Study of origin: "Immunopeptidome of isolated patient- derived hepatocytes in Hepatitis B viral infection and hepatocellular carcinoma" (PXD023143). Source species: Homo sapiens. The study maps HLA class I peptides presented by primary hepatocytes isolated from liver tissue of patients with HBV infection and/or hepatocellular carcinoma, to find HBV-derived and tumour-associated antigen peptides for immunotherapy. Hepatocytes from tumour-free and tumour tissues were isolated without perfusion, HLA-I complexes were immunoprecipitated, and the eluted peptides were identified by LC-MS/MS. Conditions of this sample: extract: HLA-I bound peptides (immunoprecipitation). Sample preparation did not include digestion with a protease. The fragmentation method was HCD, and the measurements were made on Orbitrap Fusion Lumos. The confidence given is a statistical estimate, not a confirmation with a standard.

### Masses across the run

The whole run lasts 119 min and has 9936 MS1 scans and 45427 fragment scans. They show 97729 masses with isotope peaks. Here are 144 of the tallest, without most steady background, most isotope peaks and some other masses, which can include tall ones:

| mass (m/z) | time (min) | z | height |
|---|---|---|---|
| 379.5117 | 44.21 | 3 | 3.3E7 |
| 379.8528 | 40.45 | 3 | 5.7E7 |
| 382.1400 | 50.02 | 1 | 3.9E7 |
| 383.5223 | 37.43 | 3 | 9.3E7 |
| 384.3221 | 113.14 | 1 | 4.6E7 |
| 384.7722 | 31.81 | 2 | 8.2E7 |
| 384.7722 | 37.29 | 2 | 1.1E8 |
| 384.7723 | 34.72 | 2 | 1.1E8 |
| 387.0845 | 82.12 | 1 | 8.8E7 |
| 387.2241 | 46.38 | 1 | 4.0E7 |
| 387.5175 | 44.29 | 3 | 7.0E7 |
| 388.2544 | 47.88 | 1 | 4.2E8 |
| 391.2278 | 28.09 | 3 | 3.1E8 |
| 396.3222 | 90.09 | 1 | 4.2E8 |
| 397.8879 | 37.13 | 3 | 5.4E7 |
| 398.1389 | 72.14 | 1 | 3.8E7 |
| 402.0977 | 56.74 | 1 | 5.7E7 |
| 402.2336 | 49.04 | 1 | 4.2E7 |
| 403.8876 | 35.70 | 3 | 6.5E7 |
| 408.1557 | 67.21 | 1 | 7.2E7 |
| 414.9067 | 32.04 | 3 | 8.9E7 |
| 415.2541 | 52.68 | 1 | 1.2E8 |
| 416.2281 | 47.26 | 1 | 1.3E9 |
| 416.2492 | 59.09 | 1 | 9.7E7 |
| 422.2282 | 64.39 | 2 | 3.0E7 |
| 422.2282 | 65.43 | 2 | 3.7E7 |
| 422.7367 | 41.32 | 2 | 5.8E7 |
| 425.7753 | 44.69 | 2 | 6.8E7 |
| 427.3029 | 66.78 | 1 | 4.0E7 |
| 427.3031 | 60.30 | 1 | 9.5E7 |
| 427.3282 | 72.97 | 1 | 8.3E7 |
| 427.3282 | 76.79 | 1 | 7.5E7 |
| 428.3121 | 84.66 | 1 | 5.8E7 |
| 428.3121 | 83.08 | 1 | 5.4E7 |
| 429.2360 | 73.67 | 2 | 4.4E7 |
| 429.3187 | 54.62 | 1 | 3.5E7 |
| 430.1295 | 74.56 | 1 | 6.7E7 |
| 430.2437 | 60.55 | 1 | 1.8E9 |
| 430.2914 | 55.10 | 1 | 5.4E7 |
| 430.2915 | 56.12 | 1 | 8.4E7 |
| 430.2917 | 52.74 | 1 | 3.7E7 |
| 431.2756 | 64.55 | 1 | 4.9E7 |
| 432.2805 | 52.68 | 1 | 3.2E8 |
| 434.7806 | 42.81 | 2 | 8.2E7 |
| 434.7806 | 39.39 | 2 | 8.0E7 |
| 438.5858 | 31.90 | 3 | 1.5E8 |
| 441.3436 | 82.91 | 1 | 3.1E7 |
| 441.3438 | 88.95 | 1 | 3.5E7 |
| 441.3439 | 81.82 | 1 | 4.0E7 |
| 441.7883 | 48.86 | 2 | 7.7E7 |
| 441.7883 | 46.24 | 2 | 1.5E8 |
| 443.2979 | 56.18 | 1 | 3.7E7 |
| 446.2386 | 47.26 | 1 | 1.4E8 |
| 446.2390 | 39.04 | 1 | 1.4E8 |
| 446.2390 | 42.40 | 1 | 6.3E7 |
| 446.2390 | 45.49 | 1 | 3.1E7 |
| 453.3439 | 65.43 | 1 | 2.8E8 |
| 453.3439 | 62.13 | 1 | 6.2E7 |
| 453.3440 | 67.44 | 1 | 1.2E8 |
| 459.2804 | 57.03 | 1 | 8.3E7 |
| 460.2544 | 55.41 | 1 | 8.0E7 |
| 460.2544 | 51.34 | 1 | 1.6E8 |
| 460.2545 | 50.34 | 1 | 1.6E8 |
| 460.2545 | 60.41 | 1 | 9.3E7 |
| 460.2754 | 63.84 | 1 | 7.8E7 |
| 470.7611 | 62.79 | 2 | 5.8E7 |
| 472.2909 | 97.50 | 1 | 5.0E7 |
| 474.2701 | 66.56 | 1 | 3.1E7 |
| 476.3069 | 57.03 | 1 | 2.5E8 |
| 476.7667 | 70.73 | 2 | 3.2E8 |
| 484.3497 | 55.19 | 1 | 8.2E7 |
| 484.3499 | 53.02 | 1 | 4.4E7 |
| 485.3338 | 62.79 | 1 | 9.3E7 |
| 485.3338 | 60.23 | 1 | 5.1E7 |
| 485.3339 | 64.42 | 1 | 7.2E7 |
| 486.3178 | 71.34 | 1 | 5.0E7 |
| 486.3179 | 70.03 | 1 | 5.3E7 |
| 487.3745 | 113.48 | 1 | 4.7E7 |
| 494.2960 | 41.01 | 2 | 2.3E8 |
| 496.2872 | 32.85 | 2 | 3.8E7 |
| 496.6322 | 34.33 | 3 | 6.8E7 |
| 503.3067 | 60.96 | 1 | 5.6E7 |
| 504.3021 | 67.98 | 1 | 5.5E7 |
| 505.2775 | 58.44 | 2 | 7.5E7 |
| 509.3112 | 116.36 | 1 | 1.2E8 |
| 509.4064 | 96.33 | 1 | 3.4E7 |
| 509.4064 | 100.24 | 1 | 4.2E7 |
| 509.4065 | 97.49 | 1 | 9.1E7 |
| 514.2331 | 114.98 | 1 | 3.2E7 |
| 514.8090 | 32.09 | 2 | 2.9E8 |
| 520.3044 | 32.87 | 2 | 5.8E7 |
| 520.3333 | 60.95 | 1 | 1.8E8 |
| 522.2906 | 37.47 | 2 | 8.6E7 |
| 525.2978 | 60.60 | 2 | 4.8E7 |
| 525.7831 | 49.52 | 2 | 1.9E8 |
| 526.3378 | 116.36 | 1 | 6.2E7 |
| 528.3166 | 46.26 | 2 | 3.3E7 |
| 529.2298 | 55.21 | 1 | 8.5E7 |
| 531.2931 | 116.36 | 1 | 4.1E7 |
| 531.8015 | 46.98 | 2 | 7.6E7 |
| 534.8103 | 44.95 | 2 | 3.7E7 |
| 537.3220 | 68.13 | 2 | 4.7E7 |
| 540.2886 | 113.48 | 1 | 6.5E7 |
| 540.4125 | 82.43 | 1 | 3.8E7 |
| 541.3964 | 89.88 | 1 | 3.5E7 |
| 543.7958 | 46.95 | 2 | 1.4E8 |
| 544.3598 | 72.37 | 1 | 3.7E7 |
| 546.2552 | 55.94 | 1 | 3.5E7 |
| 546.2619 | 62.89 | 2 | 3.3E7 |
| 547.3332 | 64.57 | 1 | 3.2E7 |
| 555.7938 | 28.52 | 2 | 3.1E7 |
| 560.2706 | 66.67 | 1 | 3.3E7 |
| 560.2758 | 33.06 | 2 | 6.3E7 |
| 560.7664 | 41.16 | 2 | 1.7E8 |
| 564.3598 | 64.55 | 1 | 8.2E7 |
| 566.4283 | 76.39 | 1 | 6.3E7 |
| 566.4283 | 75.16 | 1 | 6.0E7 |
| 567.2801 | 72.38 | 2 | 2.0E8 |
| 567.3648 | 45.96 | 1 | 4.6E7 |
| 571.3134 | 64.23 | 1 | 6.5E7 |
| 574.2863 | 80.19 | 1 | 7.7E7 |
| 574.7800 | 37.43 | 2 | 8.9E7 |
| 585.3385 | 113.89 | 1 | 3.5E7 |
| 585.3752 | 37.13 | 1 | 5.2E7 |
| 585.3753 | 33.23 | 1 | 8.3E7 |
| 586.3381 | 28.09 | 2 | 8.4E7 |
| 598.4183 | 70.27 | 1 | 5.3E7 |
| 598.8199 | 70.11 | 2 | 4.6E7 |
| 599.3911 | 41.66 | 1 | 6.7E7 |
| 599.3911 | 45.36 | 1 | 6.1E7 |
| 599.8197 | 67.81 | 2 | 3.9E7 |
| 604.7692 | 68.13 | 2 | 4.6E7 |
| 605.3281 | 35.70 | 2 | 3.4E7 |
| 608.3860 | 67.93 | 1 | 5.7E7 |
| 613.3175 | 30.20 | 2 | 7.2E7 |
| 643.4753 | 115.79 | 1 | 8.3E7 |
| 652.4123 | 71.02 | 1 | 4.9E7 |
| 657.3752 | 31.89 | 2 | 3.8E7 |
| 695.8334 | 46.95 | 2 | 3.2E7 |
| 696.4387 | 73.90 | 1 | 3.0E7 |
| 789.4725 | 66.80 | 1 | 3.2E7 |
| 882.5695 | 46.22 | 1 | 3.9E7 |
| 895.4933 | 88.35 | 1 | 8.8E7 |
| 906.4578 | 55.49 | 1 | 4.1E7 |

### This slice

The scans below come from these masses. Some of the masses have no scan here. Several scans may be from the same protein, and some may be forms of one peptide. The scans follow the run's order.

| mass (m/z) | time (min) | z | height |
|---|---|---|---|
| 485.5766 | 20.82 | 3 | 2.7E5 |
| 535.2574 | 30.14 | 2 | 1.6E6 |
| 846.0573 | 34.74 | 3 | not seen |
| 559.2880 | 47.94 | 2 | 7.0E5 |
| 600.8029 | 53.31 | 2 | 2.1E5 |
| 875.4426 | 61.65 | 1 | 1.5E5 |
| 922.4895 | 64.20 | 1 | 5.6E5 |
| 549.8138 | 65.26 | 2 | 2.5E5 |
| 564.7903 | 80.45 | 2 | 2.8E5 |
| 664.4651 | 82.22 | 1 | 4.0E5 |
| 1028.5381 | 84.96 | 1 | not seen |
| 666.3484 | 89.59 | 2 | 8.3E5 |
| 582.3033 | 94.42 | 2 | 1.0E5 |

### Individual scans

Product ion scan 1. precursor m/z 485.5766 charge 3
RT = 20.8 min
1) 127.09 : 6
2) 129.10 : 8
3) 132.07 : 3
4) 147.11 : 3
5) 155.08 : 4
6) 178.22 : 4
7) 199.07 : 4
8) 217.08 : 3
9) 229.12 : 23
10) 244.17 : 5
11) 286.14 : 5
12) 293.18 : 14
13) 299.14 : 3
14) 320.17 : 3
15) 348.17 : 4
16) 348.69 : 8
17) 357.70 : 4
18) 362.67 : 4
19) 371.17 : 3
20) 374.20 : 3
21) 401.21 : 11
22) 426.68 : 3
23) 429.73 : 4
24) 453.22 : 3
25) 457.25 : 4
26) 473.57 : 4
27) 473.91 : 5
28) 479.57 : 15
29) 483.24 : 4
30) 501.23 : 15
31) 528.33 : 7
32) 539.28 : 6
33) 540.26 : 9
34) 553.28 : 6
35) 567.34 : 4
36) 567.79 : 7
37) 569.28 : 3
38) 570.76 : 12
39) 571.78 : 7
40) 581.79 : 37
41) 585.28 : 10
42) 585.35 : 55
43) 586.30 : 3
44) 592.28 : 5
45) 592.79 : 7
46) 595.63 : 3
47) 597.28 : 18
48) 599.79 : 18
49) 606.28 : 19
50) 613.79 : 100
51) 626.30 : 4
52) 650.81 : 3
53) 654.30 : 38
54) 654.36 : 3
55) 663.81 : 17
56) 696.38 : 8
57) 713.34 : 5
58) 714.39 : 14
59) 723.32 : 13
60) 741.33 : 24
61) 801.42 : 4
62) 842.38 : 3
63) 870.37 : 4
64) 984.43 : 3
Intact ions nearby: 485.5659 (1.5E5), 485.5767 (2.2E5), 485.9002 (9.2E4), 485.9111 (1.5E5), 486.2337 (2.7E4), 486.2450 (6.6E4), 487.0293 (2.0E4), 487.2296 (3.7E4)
Ions assigned: y1 +K at 147.11 | y2 +P at 244.17 | y5 +GRA at 528.33 | y6 +G at 585.35 | y6++ at 293.18 | y7 +E at 714.39 | y7++ at 357.70 | y8 +S at 801.42 | y8++ at 401.21 | y9++ +G at 429.73 | b2 +RY at 320.17 | b3 +Y at 483.24 | b4 +G at 540.26 | b5 +G at 597.28 | b5++ at 299.14 | b6 +G at 654.30 | b7 +S at 741.33 | b7++ at 371.17 | b8 +E at 870.37 | b11++ +GGR at 570.76 | b12++ +A at 606.28 | y1-H2O at 129.10 | y7-H2O at 696.38 | y7-H2O++ at 348.69 | b7-H2O at 723.32 | b8-H2O++ at 426.68 | a5 at 569.28 | a6 at 626.30 | a7 at 713.34 | a8 at 842.38 | precursor-H2O+++ at 479.57 | SE-H2O internal at 199.07 | SE internal at 217.08
Best candidate: RYYGGGSEGGRAPK
Assignment confidence: 99%
Alternative assignments: none
Protein: Heterogeneous nuclear ribonucleoprotein L (HNRNPL, P14866)

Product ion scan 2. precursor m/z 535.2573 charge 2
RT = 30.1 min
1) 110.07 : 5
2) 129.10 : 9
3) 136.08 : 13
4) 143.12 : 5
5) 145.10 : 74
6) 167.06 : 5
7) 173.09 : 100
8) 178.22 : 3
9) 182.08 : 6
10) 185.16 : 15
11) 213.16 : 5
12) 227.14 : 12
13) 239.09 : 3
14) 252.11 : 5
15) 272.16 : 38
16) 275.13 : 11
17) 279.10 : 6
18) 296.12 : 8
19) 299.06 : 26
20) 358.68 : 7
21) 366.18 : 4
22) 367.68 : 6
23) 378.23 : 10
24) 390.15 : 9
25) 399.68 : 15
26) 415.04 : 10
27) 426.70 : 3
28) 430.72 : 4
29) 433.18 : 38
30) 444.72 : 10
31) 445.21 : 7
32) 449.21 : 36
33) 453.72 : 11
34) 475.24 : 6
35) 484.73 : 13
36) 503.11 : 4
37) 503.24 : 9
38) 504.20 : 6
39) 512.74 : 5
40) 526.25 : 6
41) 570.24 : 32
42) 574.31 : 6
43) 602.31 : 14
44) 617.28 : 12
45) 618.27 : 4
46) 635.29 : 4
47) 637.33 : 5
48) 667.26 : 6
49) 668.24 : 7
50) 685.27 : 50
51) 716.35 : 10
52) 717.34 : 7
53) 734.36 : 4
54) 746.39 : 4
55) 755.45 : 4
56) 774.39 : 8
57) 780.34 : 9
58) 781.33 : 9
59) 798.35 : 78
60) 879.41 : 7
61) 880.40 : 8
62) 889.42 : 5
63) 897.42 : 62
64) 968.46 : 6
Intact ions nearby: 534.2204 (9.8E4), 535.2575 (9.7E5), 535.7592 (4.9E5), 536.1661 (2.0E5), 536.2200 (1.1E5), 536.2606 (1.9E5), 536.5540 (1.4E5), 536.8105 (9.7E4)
Ions assigned: y1 +Y at 182.08 | y2 +N at 296.12 | y3 +H at 433.18 | y4 +H at 570.24 | y5 +D at 685.27 | y6 +I at 798.35 | y6++ at 399.68 | y7 +V at 897.42 | y7++ at 449.21 | y8 +A at 968.46 | y8++ at 484.73 | b2 +TA at 173.09 | b3 +V at 272.16 | b6 +IDH at 637.33 | b7 +H at 774.39 | b8++ +N at 444.72 | y2-NH3 at 279.10 | y5-H2O at 667.26 | y5-NH3 at 668.24 | y6-H2O at 780.34 | y6-NH3 at 781.33 | y7-H2O at 879.41 | y7-NH3 at 880.40 | a2 at 145.10 | a7 at 746.39 | precursor-H2O++ at 526.25 | VI-CO internal at 185.16 | VI internal at 213.16 | HN internal at 252.11 | HH internal at 275.13 | IDH internal at 366.18 | DHH internal at 390.15 | IDHH internal at 503.24 | DHHN internal at 504.20 | H immonium at 110.07 | Y immonium at 136.08
Best candidate: TAVIDHHNY
Assignment confidence: 99%
Alternative assignments: none
Protein: Dolichyl-diphosphooligosaccharide--protein glycosyltransferase 48 kDa subunit (DDOST, P39656)

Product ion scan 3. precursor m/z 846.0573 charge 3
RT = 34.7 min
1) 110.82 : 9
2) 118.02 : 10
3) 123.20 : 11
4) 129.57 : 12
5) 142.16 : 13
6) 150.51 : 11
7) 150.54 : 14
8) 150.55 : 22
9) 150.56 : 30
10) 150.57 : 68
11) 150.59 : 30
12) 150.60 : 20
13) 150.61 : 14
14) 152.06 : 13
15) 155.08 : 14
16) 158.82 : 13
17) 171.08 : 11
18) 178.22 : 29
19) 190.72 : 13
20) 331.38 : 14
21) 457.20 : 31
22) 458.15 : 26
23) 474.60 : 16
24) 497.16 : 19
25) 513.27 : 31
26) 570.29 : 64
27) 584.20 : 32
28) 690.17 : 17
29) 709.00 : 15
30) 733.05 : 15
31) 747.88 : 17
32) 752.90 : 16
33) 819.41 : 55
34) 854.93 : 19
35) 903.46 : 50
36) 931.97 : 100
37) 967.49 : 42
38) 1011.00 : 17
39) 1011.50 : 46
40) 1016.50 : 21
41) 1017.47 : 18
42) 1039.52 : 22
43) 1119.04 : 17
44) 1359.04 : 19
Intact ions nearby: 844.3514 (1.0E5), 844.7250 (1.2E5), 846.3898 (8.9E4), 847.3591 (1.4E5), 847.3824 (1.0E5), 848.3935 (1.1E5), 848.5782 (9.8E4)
Ions assigned: no assignments
Best candidate: unidentified

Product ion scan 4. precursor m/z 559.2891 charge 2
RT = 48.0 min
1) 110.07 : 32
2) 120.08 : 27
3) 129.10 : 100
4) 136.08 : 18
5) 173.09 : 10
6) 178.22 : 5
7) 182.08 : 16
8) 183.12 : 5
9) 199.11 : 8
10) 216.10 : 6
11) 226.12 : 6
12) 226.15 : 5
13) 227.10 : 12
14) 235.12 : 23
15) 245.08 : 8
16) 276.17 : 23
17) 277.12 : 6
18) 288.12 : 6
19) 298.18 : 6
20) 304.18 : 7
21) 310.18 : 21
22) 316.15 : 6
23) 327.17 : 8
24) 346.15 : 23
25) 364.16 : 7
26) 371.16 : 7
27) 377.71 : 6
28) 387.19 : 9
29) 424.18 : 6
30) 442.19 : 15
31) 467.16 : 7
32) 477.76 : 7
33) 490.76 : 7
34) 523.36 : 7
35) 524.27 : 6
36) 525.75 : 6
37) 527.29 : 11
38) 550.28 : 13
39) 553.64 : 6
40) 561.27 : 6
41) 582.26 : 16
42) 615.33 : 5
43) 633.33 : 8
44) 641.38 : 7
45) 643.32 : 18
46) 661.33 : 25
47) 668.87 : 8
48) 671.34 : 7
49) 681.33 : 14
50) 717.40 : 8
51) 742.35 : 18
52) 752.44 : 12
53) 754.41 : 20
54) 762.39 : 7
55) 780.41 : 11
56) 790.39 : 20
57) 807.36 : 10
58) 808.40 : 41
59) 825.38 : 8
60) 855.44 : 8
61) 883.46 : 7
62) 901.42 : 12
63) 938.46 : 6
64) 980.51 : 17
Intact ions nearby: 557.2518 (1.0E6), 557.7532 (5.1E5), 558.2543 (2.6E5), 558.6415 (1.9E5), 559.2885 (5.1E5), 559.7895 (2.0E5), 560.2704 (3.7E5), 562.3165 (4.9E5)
Ions assigned: y1 +Y at 182.08 | y2 +K at 310.18 | y6 at 754.41 | y6++ at 377.71 | y7 +E at 883.46 | y8 +P at 980.51 | y8++ at 490.76 | b2 +HP at 235.12 | b3 +E at 364.16 | b6 +PTV at 661.33 | b7 +F at 808.40 | b3-H2O at 346.15 | b6-H2O at 643.32 | b7-H2O at 790.39 | a6 at 633.33 | a7 at 780.41 | precursor-H2O++ at 550.28 | PT internal at 199.11 | PE internal at 227.10 | FK internal at 276.17 | PTV internal at 298.18 | PEPTV internal at 524.27 | PEPTVF internal at 671.34 | H immonium at 110.07 | F immonium at 120.08 | Y immonium at 136.08
Best candidate: HPEPTVFKY
Assignment confidence: 99%
Alternative assignments: none
Protein: 7-alpha-hydroxycholest-4-en-3-one 12-alpha-hydroxylase (CYP8B1, Q9UNU6)

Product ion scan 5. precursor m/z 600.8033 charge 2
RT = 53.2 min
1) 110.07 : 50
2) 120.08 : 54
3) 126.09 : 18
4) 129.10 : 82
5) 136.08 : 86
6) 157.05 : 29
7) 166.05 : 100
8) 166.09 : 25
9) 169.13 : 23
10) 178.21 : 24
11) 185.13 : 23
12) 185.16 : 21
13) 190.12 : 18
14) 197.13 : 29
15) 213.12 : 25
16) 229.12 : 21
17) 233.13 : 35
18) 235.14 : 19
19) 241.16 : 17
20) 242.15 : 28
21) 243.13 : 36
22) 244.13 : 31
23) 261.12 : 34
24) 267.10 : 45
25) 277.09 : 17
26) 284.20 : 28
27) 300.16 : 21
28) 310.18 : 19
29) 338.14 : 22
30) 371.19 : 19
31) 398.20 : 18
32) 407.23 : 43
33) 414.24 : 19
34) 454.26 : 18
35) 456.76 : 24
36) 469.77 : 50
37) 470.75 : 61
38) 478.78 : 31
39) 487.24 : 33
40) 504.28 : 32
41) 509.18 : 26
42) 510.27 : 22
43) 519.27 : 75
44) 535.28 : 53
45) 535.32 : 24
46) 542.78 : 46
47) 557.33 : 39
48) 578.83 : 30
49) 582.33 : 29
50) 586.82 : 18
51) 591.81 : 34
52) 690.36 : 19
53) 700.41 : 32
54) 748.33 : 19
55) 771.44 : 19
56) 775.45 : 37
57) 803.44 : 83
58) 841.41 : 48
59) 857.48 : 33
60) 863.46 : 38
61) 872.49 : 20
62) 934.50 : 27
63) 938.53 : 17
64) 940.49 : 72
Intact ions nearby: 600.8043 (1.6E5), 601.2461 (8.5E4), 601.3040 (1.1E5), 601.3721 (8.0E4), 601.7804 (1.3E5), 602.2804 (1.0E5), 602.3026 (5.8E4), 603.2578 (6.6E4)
Ions assigned: y1 +M(ox) at 166.05 | y2 +T at 267.10 | y3 +A at 338.14 | y7 at 841.41 | y8 +V at 940.49 | y9++ +P at 519.27 | b2 +YP at 261.12 | b7 at 863.46 | b8 +A at 934.50 | y9-H2O++ at 510.27 | a2 at 233.13 | PVEK internal at 454.26 | VEKF internal at 504.28 | PVEKFV internal at 700.41 | F immonium at 120.08 | Y immonium at 136.08
Best candidate: YPVEKFVATM(ox)
Assignment confidence: 99%
Alternative assignments: none
Protein: Cartilage-associated protein (CRTAP, O75718)

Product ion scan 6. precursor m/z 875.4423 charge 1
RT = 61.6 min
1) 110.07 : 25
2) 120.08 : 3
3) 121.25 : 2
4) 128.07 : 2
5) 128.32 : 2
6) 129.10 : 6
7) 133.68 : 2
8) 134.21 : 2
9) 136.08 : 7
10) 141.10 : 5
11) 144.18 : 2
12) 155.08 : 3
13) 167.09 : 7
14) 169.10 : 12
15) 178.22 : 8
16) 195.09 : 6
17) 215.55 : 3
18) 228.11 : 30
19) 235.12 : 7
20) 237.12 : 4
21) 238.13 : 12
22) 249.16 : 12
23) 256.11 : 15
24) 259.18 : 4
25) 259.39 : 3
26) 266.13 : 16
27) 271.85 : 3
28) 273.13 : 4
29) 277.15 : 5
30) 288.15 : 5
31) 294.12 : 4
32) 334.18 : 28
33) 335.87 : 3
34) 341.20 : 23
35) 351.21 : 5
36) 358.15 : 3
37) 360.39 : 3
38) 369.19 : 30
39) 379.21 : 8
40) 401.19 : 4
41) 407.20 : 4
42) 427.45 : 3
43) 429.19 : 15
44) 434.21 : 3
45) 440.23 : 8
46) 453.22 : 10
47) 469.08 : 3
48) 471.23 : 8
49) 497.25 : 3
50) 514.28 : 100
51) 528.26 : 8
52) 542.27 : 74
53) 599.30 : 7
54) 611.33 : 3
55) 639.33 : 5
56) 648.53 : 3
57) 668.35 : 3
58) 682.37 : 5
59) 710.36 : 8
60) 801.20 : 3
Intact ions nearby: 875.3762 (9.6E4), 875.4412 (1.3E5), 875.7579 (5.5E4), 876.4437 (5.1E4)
Ions assigned: y2 +AF at 237.12 | y3 +P at 334.18 | y4 +H at 471.23 | y5 +G at 528.26 | y6 +A at 599.30 | b2 +YI at 277.15 | b5 +AGH at 542.27 | b6 +P at 639.33 | b7 +A at 710.36 | y4-H2O at 453.22 | a2 at 249.16 | a5 at 514.28 | a6 at 611.33 | a7 at 682.37 | AGH internal at 266.13 | IAGH internal at 379.21 | H immonium at 110.07 | F immonium at 120.08 | Y immonium at 136.08
Best candidate: YIAGHPAF
Assignment confidence: 99%
Alternative assignments: none
Protein: Heterogeneous nuclear ribonucleoprotein L (HNRNPL, P14866)

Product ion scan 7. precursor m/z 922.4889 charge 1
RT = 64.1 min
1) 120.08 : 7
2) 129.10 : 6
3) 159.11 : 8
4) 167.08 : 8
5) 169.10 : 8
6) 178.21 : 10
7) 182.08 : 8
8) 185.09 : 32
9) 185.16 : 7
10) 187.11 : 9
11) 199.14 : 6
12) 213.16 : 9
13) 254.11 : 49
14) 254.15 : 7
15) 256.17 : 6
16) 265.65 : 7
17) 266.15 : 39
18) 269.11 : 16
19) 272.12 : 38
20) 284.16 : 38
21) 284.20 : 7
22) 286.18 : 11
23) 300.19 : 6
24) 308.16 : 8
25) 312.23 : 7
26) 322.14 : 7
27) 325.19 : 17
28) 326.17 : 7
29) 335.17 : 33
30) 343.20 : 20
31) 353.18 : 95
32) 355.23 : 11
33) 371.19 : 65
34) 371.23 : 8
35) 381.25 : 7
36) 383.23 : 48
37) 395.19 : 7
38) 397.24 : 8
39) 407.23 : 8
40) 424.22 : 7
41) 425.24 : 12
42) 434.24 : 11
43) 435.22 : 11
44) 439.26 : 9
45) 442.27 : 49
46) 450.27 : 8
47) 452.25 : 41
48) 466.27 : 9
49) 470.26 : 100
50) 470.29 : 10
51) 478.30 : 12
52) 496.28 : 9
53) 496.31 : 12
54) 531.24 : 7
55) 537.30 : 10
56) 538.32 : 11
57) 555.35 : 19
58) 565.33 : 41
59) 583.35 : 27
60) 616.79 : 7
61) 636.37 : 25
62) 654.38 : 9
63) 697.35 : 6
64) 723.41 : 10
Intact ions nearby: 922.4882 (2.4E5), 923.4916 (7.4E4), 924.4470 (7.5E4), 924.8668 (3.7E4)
Ions assigned: y1 +Y at 182.08 | y2 +S at 269.11 | b2 +SP at 185.09 | b3 +S at 272.12 | b4 +V at 371.19 | b5 +V at 470.26 | b6 +L at 583.35 | b7 +A at 654.38 | y3-H2O at 322.14 | y4-H2O at 435.22 | b4-H2O at 353.18 | b5-H2O at 452.25 | b6-H2O at 565.33 | b7-H2O at 636.37 | b8-H2O at 723.41 | a4 at 343.20 | a5 at 442.27 | a6 at 555.35 | SV-CO internal at 159.11 | SV-H2O internal at 169.10 | VL-CO internal at 185.16 | SV internal at 187.11 | VV internal at 199.14 | VL internal at 213.16 | PSV-H2O internal at 266.15 | PSV internal at 284.16 | VLA internal at 284.20 | SVV internal at 286.18 | VVL internal at 312.23 | VLAS internal at 371.23 | PSVV internal at 383.23 | PSVVL internal at 496.31
Best candidate: SPSVVLASY
Assignment confidence: 99%
Alternative assignments: none
Protein: Dolichyl-diphosphooligosaccharide--protein glycosyltransferase subunit STT3B (STT3B, Q8TCJ2)

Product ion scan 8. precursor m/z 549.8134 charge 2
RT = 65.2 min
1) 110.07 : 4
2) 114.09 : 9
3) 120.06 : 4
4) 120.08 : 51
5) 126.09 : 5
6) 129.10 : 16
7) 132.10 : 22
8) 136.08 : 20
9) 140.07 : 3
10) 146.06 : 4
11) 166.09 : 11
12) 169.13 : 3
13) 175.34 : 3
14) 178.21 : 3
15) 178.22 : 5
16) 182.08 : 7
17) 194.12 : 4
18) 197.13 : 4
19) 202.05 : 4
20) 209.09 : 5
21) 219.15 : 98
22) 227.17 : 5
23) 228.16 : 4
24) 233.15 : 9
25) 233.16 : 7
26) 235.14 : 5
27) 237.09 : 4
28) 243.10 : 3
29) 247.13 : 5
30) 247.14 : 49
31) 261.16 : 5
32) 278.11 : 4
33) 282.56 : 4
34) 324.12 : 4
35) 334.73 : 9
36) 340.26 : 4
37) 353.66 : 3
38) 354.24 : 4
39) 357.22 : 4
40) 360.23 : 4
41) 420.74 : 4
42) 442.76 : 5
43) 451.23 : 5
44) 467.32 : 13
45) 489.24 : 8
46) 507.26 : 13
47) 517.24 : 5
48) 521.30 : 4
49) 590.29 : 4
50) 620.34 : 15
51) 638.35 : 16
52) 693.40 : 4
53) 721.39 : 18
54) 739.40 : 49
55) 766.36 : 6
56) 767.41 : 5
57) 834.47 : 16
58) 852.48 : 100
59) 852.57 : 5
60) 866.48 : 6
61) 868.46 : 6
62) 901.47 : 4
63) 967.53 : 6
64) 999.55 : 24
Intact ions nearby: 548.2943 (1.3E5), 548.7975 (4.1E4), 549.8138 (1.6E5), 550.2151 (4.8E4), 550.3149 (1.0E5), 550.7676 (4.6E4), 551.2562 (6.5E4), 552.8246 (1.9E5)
Ions assigned: y1 +L at 132.10 | y2 +T at 233.15 | y6 at 638.35 | y7 +T at 739.40 | y8 +L at 852.48 | y9 +F at 999.55 | b2 +VF at 247.14 | b3 +L at 360.23 | b8 at 866.48 | b9 +T at 967.53 | y1-H2O at 114.09 | y6-H2O at 620.34 | y7-H2O at 721.39 | y8-H2O at 834.47 | a2 at 219.15 | FL-CO internal at 233.16 | FL internal at 261.16 | GGY internal at 278.11 | F immonium at 120.08 | Y immonium at 136.08
Best candidate: VFLTKGGYTL
Assignment confidence: 99%
Alternative assignments: none
Protein: Hemopexin (HPX, P02790)

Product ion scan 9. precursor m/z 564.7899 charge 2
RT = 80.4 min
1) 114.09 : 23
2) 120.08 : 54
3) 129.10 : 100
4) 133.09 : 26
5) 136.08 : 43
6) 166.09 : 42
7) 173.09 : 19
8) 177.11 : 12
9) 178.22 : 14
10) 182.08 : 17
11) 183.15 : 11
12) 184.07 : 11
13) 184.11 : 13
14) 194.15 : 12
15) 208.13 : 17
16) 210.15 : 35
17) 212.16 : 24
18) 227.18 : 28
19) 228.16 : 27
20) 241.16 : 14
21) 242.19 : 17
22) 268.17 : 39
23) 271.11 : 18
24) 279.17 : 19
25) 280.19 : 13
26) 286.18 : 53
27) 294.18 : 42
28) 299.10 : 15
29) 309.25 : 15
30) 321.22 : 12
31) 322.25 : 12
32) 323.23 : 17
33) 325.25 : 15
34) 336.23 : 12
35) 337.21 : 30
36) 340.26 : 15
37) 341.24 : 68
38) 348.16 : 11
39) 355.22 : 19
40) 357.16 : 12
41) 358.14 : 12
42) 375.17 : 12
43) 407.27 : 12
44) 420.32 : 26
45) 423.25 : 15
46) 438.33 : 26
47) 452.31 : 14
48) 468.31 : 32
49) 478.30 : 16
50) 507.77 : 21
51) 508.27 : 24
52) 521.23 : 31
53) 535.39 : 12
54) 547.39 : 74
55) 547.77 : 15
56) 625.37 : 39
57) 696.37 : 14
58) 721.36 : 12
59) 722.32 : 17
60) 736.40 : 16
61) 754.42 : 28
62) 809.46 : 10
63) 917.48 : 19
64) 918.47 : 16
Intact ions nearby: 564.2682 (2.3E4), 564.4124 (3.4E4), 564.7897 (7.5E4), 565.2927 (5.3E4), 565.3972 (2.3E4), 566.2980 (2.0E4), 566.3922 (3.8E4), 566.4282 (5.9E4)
Ions assigned: y1 +F at 166.09 | y2 +K at 294.18 | y3 +L at 407.27 | y4 +A at 478.30 | y5 +F at 625.37 | y6 +E at 754.42 | y7 +Y at 917.48 | y8++ +P at 507.77 | b3 +NPY at 375.17 | b6 +EFA at 722.32 | y6-H2O at 736.40 | b3-H2O at 357.16 | b3-NH3 at 358.14 | a2 at 184.11 | EFA internal at 348.16 | F immonium at 120.08 | Y immonium at 136.08 | y8++ isotope at 508.27
Best candidate: NPYEFALKF
Assignment confidence: 99%
Alternative assignments: none
Protein: Motile sperm domain-containing protein 1 (MOSPD1, Q9UJG1)

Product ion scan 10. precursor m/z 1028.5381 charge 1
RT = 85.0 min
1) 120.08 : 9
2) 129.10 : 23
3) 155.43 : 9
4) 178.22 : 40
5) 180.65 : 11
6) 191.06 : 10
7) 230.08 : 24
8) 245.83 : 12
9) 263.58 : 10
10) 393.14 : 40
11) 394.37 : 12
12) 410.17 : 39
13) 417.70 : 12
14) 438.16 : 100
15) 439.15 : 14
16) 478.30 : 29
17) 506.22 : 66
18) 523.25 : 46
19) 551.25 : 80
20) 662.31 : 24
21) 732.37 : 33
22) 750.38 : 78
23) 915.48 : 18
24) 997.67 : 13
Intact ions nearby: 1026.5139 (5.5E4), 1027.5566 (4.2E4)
Ions assigned: y4 at 478.30 | b4 at 438.16 | b5 +I at 551.25 | b7 +KA at 750.38 | b6-NH3 at 662.31 | b7-H2O at 732.37 | a4 at 410.17 | a5 at 523.25 | DN internal at 230.08 | F immonium at 120.08
Best candidate: (pyro)-QPDNIKALF
Assignment confidence: 90%
Alternative assignments: none
Protein: Peptidyl-prolyl cis-trans isomerase FKBP8 (FKBP8, Q14318)

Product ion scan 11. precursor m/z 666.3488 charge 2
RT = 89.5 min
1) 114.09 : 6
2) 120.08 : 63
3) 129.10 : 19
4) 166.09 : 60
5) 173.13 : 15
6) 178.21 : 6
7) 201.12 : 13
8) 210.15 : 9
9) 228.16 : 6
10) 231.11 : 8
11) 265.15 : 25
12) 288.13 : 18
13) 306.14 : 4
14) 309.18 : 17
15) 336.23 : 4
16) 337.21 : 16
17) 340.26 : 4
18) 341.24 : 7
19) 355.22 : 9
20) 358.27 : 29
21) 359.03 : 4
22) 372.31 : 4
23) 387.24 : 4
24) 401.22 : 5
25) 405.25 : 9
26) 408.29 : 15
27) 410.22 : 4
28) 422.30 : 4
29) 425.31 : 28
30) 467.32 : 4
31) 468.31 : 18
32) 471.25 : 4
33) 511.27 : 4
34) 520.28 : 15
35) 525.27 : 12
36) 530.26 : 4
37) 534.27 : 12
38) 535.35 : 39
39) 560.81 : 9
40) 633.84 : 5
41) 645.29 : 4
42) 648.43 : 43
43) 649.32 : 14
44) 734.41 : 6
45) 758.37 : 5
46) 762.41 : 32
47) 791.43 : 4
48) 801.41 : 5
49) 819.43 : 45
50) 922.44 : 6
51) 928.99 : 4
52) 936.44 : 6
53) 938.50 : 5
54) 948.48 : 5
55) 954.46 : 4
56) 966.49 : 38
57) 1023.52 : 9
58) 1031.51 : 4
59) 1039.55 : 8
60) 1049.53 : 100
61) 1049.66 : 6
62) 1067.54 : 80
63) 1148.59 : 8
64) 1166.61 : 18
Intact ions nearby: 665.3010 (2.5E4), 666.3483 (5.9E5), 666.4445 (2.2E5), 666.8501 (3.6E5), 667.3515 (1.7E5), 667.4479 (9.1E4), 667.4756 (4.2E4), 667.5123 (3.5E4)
Ions assigned: y1 +F at 166.09 | y2 +V at 265.15 | b3 +KYL at 405.25 | b4 +D at 520.28 | b5 +E at 649.32 | b6 +L at 762.41 | b7 +G at 819.43 | b7++ at 410.22 | b8 +F at 966.49 | b9 +T at 1067.54 | b9++ at 534.27 | b10 +V at 1166.61 | b3-H2O at 387.24 | b7-H2O at 801.41 | b8-H2O at 948.48 | b9-H2O at 1049.53 | b9-H2O++ at 525.27 | b10-H2O at 1148.59 | a6 at 734.41 | a7 at 791.43 | a8 at 938.50 | a9 at 1039.55 | TV-CO internal at 173.13 | TV internal at 201.12 | GFT-H2O internal at 288.13 | GFT internal at 306.14 | LDEL internal at 471.25 | F immonium at 120.08
Best candidate: KYLDELGFTVF
Assignment confidence: 99%
Alternative assignments: none
Protein: 17-beta-hydroxysteroid dehydrogenase type 2 (HSD17B2, P37059)

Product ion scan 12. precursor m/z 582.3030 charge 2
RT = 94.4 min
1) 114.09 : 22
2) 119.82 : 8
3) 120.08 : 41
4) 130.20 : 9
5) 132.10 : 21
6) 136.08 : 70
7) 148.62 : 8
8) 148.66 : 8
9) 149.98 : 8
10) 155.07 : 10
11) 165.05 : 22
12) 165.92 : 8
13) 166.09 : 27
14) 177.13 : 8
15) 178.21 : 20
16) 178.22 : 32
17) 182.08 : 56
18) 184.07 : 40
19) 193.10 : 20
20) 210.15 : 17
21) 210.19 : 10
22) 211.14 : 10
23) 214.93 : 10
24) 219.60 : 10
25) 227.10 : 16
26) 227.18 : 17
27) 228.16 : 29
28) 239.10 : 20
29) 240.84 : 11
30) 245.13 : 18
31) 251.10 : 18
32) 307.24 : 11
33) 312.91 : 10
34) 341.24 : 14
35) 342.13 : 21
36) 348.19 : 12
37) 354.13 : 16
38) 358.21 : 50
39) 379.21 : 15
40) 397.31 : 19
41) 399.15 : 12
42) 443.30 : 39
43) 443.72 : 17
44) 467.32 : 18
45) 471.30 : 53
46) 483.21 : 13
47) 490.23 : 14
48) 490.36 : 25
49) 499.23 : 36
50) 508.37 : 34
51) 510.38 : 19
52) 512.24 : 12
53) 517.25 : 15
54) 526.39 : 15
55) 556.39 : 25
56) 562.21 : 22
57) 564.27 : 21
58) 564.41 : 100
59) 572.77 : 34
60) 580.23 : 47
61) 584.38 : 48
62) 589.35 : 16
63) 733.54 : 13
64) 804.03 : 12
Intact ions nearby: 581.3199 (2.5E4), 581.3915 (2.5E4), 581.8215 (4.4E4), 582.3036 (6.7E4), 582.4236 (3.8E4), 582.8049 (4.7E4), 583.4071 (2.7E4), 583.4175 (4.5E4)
Ions assigned: y1 +Y at 182.08 | y2 +G at 239.10 | y3 +D at 354.13 | y5 +PE at 580.23 | b2 +LP at 211.14 | b3 +F at 358.21 | b4 +L at 471.30 | b5 +L at 584.38 | y5-H2O at 562.21 | a4 at 443.30 | a5 at 556.39 | PED internal at 342.13 | PEDG internal at 399.15 | F immonium at 120.08 | Y immonium at 136.08
Best candidate: LPFLLPEDGY
Assignment confidence: 99%
Alternative assignments: none
Protein: Afadin (AFDN, P55196)

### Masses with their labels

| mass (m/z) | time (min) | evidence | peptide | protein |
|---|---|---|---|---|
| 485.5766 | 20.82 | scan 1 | RYYGGGSEGGRAPK | HNRNPL |
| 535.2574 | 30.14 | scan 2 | TAVIDHHNY | DDOST |
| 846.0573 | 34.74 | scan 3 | not assigned | - |
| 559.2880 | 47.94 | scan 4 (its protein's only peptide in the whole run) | HPEPTVFKY | CYP8B1 (rests on one peptide) |
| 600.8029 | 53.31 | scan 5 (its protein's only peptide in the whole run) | YPVEKFVATM(ox) | CRTAP (rests on one peptide) |
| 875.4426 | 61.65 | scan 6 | YIAGHPAF | HNRNPL |
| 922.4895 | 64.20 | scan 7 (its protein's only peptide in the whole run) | SPSVVLASY | STT3B (rests on one peptide) |
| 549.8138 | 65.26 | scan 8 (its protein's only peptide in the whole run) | VFLTKGGYTL | HPX (rests on one peptide) |
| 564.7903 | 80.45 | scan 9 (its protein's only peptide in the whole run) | NPYEFALKF | MOSPD1 (rests on one peptide) |
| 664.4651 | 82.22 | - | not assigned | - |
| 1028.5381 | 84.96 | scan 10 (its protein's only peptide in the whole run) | (pyro)-QPDNIKALF | FKBP8 (rests on one peptide) |
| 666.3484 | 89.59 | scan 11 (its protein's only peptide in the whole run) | KYLDELGFTVF | HSD17B2 (rests on one peptide) |
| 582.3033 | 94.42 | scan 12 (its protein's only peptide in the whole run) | LPFLLPEDGY | AFDN (rests on one peptide) |

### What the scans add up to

- Scans 1 and 6: 2 peptides of Heterogeneous nuclear ribonucleoprotein L (HNRNPL, P14866). These scans cover residues 46-59 and 163-170 of its 589 residues.